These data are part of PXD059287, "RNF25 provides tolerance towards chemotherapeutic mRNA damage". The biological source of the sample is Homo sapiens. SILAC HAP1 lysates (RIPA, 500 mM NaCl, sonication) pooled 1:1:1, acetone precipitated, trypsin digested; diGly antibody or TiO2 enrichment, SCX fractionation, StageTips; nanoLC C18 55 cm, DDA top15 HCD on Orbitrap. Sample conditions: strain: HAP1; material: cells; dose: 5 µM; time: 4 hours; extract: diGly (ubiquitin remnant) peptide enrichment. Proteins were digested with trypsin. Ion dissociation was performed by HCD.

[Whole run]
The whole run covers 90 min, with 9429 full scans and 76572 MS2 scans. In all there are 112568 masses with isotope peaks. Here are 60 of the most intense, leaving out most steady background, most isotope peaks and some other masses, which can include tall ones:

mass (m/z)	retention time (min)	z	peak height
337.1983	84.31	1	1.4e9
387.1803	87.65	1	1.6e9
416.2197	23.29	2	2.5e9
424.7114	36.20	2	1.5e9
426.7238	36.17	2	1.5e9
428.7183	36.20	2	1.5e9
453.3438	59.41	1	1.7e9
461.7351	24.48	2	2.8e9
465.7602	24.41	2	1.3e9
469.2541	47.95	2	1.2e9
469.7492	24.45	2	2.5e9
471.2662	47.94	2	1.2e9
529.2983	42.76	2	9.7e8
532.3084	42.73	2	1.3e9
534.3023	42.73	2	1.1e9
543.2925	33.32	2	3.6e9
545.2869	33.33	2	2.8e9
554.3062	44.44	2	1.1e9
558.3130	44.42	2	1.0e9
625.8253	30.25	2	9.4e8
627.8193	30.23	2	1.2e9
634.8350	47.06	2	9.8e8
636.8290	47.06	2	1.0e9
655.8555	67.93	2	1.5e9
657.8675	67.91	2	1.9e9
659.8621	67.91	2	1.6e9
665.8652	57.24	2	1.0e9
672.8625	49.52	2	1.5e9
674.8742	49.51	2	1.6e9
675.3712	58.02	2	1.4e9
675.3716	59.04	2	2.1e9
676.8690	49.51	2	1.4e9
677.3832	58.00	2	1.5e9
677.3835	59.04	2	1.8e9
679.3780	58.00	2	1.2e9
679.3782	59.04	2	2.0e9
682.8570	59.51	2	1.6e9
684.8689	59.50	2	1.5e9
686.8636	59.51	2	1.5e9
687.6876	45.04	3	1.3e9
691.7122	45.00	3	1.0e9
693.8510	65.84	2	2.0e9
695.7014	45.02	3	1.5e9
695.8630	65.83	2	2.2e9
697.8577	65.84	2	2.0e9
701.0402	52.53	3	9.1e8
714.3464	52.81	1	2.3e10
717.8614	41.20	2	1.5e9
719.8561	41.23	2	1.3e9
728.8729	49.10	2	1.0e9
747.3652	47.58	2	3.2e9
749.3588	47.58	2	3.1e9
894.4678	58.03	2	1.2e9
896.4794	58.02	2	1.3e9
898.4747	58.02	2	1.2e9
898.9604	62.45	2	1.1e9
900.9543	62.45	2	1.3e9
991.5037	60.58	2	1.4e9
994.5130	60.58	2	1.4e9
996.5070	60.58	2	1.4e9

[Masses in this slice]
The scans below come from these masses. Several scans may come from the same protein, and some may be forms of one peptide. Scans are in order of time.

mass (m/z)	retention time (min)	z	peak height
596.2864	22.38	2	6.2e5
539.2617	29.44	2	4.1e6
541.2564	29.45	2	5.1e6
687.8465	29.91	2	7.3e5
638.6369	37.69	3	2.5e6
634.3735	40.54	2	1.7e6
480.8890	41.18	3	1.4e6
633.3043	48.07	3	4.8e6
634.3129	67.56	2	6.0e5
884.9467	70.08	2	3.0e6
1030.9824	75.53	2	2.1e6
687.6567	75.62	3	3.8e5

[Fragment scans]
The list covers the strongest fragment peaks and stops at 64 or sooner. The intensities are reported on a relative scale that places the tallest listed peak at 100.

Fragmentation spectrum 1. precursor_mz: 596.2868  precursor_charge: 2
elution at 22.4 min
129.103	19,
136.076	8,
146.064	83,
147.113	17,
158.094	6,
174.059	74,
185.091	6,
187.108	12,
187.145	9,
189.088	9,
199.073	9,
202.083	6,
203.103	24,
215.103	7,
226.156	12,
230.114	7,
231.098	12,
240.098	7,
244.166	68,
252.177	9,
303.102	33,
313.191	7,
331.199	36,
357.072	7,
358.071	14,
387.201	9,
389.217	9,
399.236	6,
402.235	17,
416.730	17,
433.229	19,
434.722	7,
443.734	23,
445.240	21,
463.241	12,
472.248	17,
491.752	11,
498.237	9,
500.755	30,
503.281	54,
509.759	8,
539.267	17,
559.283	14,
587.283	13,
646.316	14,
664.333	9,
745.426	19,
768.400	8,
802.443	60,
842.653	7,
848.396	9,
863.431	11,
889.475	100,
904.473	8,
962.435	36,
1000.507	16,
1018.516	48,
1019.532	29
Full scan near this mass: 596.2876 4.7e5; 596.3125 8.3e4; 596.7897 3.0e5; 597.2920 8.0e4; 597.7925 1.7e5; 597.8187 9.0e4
Fragment ions: 129.10 (y1-18) | 146.06 (a1) | 147.11 (y1) | 174.06 (b1) | 185.09 (int(SP)) | 226.16 (y2-18) | 244.17 (y2) | 303.10 (b2) | 313.19 (y3-18) | 331.20 (y3) | 387.20 (int(SGK[GG])) | 402.24 (y4) | 445.24 (y8^2) | 472.25 (int(GK[GG]TA)) | 500.76 (y9-18^2) | 503.28 (y5) | 509.76 (y9^2) | 587.28 (p-18^2) | 745.43 (y6) | 802.44 (y7) | 889.48 (y8) | 1000.51 (y9-18) | 1018.52 (y9)
Proposed peptide: [Acetyl]-MESGK[GG]TASPK
Chance of being right: 99%
Protein: Transcription initiation factor TFIID subunit 9 (TAF9, Q16594)

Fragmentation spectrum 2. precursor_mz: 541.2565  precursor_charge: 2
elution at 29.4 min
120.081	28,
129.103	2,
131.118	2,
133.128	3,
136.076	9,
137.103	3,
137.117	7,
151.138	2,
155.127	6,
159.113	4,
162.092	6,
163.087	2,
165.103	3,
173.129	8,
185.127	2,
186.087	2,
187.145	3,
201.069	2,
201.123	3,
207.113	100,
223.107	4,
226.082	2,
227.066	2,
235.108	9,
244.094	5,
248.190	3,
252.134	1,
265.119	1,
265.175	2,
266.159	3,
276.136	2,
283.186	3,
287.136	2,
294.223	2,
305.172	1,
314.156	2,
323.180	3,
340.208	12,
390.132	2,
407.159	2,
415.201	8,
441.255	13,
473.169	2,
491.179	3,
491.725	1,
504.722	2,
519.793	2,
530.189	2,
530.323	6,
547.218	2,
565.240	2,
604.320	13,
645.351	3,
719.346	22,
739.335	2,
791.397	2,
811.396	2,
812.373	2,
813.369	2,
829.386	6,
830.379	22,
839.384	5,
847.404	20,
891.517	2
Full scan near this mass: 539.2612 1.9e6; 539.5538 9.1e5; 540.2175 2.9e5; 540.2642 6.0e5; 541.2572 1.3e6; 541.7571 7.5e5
Fragment ions: 120.08 (F immonium) | 136.08 (Y immonium) | 137.12 (y1-18) | 155.13 (y1) | 186.09 (int(GQ)) | 207.11 (a2) | 235.11 (b2) | 244.09 (int(QD)) | 265.12 (int(YT)) | 265.18 (y2-18) | 266.16 (y2-17) | 276.14 (int(FQ)) | 283.19 (y2) | 287.14 (int(TGQ)) | 323.18 (y3-17) | 340.21 (y3) | 407.16 (int(QDY)) | 415.20 (y7-18^2) | 441.26 (y4) | 604.32 (y5) | 719.35 (y6) | 829.39 (y7-18) | 830.38 (y7-17) | 847.40 (y7)
Proposed peptide: SFQDYTGQK[Label:13C(6)15N(2)]
Chance of being right: 99%
Protein: Zinc finger CCHC domain-containing protein 17 (ZCCHC17, Q9NP64)

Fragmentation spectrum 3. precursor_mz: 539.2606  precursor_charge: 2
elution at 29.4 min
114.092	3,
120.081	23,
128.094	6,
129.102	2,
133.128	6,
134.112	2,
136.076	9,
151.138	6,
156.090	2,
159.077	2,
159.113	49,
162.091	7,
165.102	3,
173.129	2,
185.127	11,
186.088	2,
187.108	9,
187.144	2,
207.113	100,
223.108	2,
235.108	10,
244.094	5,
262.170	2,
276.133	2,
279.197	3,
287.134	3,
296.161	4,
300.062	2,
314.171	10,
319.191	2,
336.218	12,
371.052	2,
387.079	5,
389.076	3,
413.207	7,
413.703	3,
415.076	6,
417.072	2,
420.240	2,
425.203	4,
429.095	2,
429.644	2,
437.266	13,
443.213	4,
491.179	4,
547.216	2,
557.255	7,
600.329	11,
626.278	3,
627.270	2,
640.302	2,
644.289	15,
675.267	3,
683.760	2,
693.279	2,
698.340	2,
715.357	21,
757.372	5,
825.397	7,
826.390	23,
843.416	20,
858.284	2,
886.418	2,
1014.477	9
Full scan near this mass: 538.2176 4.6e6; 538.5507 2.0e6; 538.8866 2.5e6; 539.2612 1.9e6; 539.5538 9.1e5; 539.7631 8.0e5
Compared with scan 2, the neutral mass is about 3.99 Da lighter. Recurring here: that scan's b2. Moved by the same mass: scan 2's y1 to 151.14, y2 to 279.20, y3 to 336.22, y4 to 437.27, y5 to 600.33.
Fragment ions: 120.08 (F immonium) | 133.13 (y1-18) | 134.11 (y1-17) | 136.08 (Y immonium) | 151.14 (y1) | 159.08 (int(TG)) | 186.09 (int(GQ)) | 207.11 (a2) | 235.11 (b2) | 244.09 (int(QD)) | 262.17 (y2-17) | 276.13 (int(FQ)) | 279.20 (y2) | 287.13 (int(TGQ)) | 319.19 (y3-17) | 336.22 (y3) | 413.21 (y7-18^2) | 413.70 (y7-17^2) | 420.24 (y4-17) | 437.27 (y4) | 600.33 (y5) | 715.36 (y6) | 825.40 (y7-18) | 826.39 (y7-17) | 843.42 (y7)
Proposed peptide: SFQDYTGQK[Label:2H(4)]
Chance of being right: 99%
Protein: Zinc finger CCHC domain-containing protein 17 (ZCCHC17, Q9NP64)

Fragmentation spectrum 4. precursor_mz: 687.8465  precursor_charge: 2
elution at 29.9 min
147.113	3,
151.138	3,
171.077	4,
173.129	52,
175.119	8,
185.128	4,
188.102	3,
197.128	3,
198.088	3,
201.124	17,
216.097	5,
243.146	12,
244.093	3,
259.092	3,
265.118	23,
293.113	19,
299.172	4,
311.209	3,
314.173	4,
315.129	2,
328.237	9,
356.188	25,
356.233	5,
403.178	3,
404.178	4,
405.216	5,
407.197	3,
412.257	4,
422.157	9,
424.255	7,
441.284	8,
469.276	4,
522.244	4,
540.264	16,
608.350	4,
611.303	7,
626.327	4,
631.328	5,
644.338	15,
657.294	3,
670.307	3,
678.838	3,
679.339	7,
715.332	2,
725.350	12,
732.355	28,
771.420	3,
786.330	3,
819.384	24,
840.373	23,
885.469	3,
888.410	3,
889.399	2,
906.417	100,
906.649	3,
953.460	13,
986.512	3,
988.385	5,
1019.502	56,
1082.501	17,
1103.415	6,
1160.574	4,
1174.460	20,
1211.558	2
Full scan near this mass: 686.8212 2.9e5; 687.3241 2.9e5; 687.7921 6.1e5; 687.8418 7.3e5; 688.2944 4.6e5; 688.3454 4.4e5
Fragment ions: 175.12 (y1) | 356.19 (b2) | 405.22 (y3) | 441.28 (a3) | 469.28 (b3) | 631.33 (y10^2) | 678.84 (p-18^2) | 679.34 (p-17^2) | 715.33 (y6-17) | 732.36 (y6) | 819.38 (y7) | 888.41 (y8-18) | 889.40 (y8-17) | 906.42 (y8) | 953.46 (b8-17) | 1019.50 (y9)
Proposed peptide: [Acetyl]-AK[GG]ISSPTETER
Chance of being right: 99%
Protein: Protein S100-A11 (S100A11, P31949)
Another precursor seems to contribute: TVADSDESYMEK, 2+, precursor 687.79. Ions: 147.11 (y1) | 201.12 (b2) | 407.20 (y3) | 657.29 (y5) | 786.33 (y6) | 1103.42 (y9) | 1174.46 (y10)

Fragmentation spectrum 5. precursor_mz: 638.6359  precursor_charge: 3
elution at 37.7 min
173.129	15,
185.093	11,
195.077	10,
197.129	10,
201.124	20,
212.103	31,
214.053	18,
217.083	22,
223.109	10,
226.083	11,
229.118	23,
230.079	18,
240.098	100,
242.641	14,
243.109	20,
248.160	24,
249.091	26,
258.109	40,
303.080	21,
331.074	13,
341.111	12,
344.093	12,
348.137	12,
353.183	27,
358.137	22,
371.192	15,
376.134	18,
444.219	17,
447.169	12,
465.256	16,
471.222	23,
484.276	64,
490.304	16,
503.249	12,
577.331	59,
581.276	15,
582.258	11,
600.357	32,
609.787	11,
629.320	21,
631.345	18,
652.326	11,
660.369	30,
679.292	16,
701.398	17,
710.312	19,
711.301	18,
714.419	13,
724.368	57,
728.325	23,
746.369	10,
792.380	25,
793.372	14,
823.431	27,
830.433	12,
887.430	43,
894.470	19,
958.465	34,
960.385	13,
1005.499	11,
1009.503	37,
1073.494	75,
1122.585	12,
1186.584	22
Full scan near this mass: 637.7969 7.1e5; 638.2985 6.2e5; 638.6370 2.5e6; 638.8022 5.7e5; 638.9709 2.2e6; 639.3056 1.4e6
Fragment ions: 201.12 (int(LD-28)) | 229.12 (int(LD)) | 230.08 (int(DN)) | 240.10 (b2-18) | 243.11 (int(NQ)) | 248.16 (y2) | 258.11 (b2) | 353.18 (b3-18) | 358.14 (int(DNQ)) | 371.19 (b3) | 444.22 (y6^2) | 471.22 (y7-17^2) | 490.30 (y3) | 577.33 (y4) | 582.26 (b5-18) | 660.37 (y5-64) | 710.31 (b6-18) | 711.30 (b6-17) | 724.37 (y5) | 728.33 (b6) | 823.43 (y6-64) | 887.43 (y6) | 894.47 (y7-64) | 958.47 (y7) | 1009.50 (y8-64) | 1073.49 (y8) | 1122.59 (y9-64) | 1186.58 (y9)
Proposed peptide: EQLDNQLDAYM[Oxidation]SK[GG]TK
Chance of being right: 98%
Protein: Chromatin target of PRMT1 protein (CHTOP, Q9Y3Y2)

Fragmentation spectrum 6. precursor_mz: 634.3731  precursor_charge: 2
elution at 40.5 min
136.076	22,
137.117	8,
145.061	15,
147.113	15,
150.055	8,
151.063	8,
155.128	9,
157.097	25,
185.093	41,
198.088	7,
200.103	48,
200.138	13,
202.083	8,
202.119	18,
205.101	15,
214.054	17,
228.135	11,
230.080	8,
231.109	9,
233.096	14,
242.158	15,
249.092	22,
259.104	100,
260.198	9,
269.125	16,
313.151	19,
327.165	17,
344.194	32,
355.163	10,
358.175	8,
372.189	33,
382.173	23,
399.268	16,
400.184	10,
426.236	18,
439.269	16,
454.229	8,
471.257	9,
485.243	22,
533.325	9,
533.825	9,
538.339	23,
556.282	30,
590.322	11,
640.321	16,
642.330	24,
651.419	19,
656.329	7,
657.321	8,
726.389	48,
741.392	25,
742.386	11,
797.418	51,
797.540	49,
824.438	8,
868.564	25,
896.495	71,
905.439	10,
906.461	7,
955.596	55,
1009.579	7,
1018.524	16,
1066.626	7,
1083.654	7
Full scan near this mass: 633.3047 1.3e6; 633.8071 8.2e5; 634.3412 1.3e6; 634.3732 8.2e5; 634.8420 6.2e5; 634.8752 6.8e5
Fragment ions: 147.11 (y1) | 157.10 (a2) | 185.09 (b2) | 260.20 (y2) | 313.15 (b3) | 358.18 (int(AQSA)) | 372.19 (a4) | 382.17 (b4-18) | 399.27 (y6^2) | 400.18 (b4) | 439.27 (int(PK[GG]V)) | 533.33 (y9-18^2) | 533.83 (y9-18^2 13C) | 538.34 (int(PK[GG]VV)) | 651.42 (int(PK[GG]VVL)) | 868.56 (y7) | 955.60 (y8) | 1066.63 (y9-17) | 1083.65 (y9)
Proposed peptide: [Acetyl]-AAQSAPK[GG]VVLK
Chance of being right: 99%
Protein: Chromatin target of PRMT1 protein (CHTOP, Q9Y3Y2)

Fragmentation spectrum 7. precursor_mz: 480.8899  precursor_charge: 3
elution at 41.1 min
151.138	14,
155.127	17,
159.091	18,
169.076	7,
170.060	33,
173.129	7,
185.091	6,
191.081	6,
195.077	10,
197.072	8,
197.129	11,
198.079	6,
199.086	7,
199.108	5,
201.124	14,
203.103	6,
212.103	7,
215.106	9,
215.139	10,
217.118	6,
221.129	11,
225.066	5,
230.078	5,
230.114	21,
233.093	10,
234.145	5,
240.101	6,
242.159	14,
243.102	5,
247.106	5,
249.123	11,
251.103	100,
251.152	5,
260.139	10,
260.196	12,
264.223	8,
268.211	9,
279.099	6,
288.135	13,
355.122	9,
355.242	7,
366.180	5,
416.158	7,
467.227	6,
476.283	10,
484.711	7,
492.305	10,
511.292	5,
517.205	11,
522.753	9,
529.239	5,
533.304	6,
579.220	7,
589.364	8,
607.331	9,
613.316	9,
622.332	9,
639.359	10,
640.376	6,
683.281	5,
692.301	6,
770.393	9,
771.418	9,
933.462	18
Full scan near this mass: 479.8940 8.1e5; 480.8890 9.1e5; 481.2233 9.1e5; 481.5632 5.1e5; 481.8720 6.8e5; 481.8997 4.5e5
Fragment ions: 155.13 (y1) | 242.16 (y2) | 251.10 (a2) | 279.10 (b2) | 355.24 (y3) | 366.18 (int(DHI)) | 416.16 (int(YDH)) | 467.23 (y7^2) | 492.31 (y4) | 522.75 (y8-17^2) | 529.24 (int(YDHI)) | 579.22 (int(YYDH)) | 607.33 (y5) | 770.39 (y6) | 933.46 (y7)
Proposed peptide: DYTQYYDHISK[Label:13C(6)15N(2)]
Chance of being right: 99%
Protein: Translation initiation factor eIF2 assembly protein (CDC123, O75794)

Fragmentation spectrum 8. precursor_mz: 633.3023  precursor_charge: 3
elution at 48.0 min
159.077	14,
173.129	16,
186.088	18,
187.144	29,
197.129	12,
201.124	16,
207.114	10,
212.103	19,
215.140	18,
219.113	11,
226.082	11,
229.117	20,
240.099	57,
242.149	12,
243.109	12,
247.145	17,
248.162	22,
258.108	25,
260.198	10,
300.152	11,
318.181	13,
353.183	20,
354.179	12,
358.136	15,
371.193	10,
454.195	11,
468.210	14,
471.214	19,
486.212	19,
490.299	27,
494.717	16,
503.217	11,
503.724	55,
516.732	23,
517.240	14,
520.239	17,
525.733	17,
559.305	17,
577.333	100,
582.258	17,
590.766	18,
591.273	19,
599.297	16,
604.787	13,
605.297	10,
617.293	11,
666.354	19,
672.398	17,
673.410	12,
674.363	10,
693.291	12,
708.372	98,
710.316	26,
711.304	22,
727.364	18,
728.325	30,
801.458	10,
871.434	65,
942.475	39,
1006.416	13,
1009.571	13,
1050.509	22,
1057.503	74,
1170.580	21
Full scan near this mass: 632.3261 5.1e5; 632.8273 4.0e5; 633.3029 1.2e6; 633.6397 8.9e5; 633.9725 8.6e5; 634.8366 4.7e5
Relative to scan 5, the neutral mass is about 16.00 Da lighter. Shared peaks include scan 5's b2, b3, b6, y2, y3 and y4. Shifted by that mass: scan 5's y5 to 708.37, y6 to 871.43, y7 to 942.48, y8 to 1057.50, y9 to 1170.58.
Fragment ions: 201.12 (int(LD-28)) | 229.12 (int(LD)) | 240.10 (b2-18) | 242.15 (int(QL)) | 243.11 (int(NQ)) | 248.16 (y2) | 258.11 (b2) | 353.18 (b3-18) | 358.14 (int(DNQ)) | 371.19 (b3) | 468.21 (b4-18) | 486.21 (b4) | 490.30 (y3) | 520.24 (y8-18^2) | 577.33 (y4) | 582.26 (b5-18) | 708.37 (y5) | 710.32 (b6-18) | 711.30 (b6-17) | 728.33 (b6) | 871.43 (y6) | 942.48 (y7) | 1057.50 (y8) | 1170.58 (y9)
Proposed peptide: EQLDNQLDAYMSK[GG]TK
Chance of being right: 98%
Protein: Chromatin target of PRMT1 protein (CHTOP, Q9Y3Y2)

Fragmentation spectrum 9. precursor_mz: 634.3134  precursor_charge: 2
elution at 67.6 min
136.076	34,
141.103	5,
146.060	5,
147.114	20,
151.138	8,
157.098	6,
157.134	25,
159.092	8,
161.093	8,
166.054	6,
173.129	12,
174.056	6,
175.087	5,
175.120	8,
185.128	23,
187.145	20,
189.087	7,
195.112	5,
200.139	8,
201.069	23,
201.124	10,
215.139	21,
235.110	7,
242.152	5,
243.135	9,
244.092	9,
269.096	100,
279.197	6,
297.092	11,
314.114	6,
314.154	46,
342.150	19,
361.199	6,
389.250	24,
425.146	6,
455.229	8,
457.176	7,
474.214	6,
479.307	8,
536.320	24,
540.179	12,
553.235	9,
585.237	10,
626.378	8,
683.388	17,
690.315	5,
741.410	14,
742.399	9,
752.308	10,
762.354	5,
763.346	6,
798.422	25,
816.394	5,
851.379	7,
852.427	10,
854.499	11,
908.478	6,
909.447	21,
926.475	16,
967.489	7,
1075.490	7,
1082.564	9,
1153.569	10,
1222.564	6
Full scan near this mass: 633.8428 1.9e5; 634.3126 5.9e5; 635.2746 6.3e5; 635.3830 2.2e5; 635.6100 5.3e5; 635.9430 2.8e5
Fragment ions: 147.11 (y1) | 201.07 (a1) | 314.15 (a2) | 342.15 (b2) | 389.25 (y2) | 455.23 (y6-17^2) | 536.32 (y3) | 585.24 (b4) | 683.39 (y4) | 798.42 (y5) | 908.48 (y6-18) | 909.45 (y6-17) | 926.48 (y6)
Proposed peptide: C[+125.0477]IQDFFK[+114.0429]K
Chance of being right: 90%
Protein: Translation initiation factor eIF2 assembly protein (CDC123, O75794)

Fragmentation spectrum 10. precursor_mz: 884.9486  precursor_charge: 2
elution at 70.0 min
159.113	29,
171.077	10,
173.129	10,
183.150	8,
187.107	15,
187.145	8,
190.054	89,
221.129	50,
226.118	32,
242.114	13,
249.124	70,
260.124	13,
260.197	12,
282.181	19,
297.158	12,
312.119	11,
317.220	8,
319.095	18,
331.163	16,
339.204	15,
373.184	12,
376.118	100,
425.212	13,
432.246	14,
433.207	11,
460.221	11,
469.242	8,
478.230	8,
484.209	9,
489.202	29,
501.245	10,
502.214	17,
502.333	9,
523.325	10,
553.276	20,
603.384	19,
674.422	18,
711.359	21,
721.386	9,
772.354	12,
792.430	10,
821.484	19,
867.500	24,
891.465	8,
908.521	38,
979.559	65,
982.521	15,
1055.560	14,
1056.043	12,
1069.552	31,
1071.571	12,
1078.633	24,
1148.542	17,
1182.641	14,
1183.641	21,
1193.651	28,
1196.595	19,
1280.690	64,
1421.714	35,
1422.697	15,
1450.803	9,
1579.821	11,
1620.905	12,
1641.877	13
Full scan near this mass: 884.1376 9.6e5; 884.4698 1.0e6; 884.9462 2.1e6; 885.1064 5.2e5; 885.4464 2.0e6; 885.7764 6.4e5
Fragment ions: 190.05 (b1) | 260.20 (y2) | 312.12 (b3-64) | 319.10 (b2) | 376.12 (b3) | 489.20 (b4) | 502.33 (y3) | 603.38 (y4) | 674.42 (y5) | 821.48 (y6) | 908.52 (y7) | 979.56 (y8) | 1078.63 (y9) | 1193.65 (y10) | 1280.69 (y11) | 1450.80 (y13) | 1579.82 (y14)
Proposed peptide: [Acetyl]-M[Oxidation]EGLSDVASFATK[GG]LK
Chance of being right: 98%
Protein: StAR-related lipid transfer protein 4 (STARD4, Q96DR4)

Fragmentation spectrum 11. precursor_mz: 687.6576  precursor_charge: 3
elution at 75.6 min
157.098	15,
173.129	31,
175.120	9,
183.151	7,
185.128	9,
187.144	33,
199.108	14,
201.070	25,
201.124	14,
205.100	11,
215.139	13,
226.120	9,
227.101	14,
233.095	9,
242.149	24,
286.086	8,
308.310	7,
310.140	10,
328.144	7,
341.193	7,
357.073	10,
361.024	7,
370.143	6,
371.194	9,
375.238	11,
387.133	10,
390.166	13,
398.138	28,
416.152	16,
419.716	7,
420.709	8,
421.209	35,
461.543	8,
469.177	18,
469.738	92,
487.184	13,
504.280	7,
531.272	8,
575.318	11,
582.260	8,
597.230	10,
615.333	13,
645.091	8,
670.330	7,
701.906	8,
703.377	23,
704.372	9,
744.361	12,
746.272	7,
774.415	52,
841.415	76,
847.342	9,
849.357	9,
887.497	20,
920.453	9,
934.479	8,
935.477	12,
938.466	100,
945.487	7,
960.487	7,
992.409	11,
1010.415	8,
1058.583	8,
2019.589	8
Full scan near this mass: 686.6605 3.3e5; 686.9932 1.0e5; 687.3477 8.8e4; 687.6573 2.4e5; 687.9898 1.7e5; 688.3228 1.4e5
Fragment ions: 185.13 (y1) | 205.10 (a2) | 233.10 (b2) | 242.15 (y2) | 371.19 (y3) | 387.13 (int(C[+125.0477]GT)) | 421.21 (y7^2) | 469.74 (y8^2) | 744.36 (y6) | 841.42 (y7) | 847.34 (b7) | 920.45 (y8-18) | 938.47 (y8) | 1010.42 (b8)
Proposed peptide: TMC[+125.0477]GTLDYLPPEMIEGR[+10.0083]
Chance of being right: 90%
Protein: Aurora kinase B (AURKB, Q96GD4) (or a close relative)

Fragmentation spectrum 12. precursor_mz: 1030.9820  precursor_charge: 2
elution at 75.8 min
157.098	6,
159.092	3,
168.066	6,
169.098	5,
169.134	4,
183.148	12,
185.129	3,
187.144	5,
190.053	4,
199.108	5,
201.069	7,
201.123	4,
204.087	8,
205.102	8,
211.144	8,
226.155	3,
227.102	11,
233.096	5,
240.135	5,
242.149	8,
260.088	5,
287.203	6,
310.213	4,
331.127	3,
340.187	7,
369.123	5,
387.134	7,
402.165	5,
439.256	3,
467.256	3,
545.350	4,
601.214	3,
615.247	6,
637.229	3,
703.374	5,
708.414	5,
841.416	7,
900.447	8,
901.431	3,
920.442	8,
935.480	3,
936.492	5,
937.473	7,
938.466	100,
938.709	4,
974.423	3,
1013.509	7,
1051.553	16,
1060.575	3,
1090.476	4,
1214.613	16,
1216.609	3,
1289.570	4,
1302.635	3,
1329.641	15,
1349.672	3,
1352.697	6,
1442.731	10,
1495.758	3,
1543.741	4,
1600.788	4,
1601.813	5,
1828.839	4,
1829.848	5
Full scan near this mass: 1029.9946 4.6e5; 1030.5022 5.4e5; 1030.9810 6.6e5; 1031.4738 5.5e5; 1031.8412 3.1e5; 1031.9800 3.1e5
Same neutral mass as scan 11, in a different charge state and at about the same time. Recurring here: that scan's b2, y1, y2, y7 and y8.
Fragment ions: 183.15 (int(LP-28)) | 185.13 (y1) | 199.11 (int(PE-28)) | 205.10 (a2) | 211.14 (int(LP)) | 227.10 (int(PE)) | 233.10 (b2) | 242.15 (y2) | 369.12 (int(C[+125.0477]GT-18)) | 387.13 (int(C[+125.0477]GT)) | 467.26 (y4-17) | 601.21 (b5-18) | 841.42 (y7) | 920.44 (y8-18) | 938.47 (y8) | 1051.55 (y9) | 1214.61 (y10) | 1329.64 (y11) | 1442.73 (y12) | 1600.79 (y14) | 1828.84 (y15) | 1829.85 (y15 13C)
Proposed peptide: TMC[+125.0477]GTLDYLPPEMIEGR[+10.0083]
Chance of being right: 90%
Protein: Aurora kinase B (AURKB, Q96GD4) (or a close relative)

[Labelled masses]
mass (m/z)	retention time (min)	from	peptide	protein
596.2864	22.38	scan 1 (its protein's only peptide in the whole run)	[Acetyl]-MESGK[GG]TASPK	TAF9 (rests on one peptide)
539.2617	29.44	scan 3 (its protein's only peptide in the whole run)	SFQDYTGQK[Label:2H(4)]	ZCCHC17 (rests on one peptide)
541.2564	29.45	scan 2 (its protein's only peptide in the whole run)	SFQDYTGQK[Label:13C(6)15N(2)]	ZCCHC17 (rests on one peptide)
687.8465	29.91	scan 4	[Acetyl]-AK[GG]ISSPTETER	S100A11
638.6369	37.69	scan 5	EQLDNQLDAYM[Oxidation]SK[GG]TK	CHTOP
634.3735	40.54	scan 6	[Acetyl]-AAQSAPK[GG]VVLK	CHTOP
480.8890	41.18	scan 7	DYTQYYDHISK[Label:13C(6)15N(2)]	CDC123
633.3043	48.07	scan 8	EQLDNQLDAYMSK[GG]TK	CHTOP
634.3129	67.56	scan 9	C[+125.0477]IQDFFK[+114.0429]K	CDC123
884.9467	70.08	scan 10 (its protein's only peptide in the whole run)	[Acetyl]-M[Oxidation]EGLSDVASFATK[GG]LK	STARD4 (rests on one peptide)
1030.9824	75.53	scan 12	TMC[+125.0477]GTLDYLPPEMIEGR[+10.0083]	AURKB (or a close relative)
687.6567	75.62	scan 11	TMC[+125.0477]GTLDYLPPEMIEGR[+10.0083]	AURKB (or a close relative)

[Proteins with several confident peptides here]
- Scans 5, 6 and 8: 2 peptides of Chromatin target of PRMT1 protein (CHTOP, Q9Y3Y2). These scans cover residues 2-12 and 214-228 of its 248 residues.
- Scans 7 and 9: 2 peptides of Translation initiation factor eIF2 assembly protein (CDC123, O75794). These scans cover residues 194-204 and 212-219 of its 336 residues.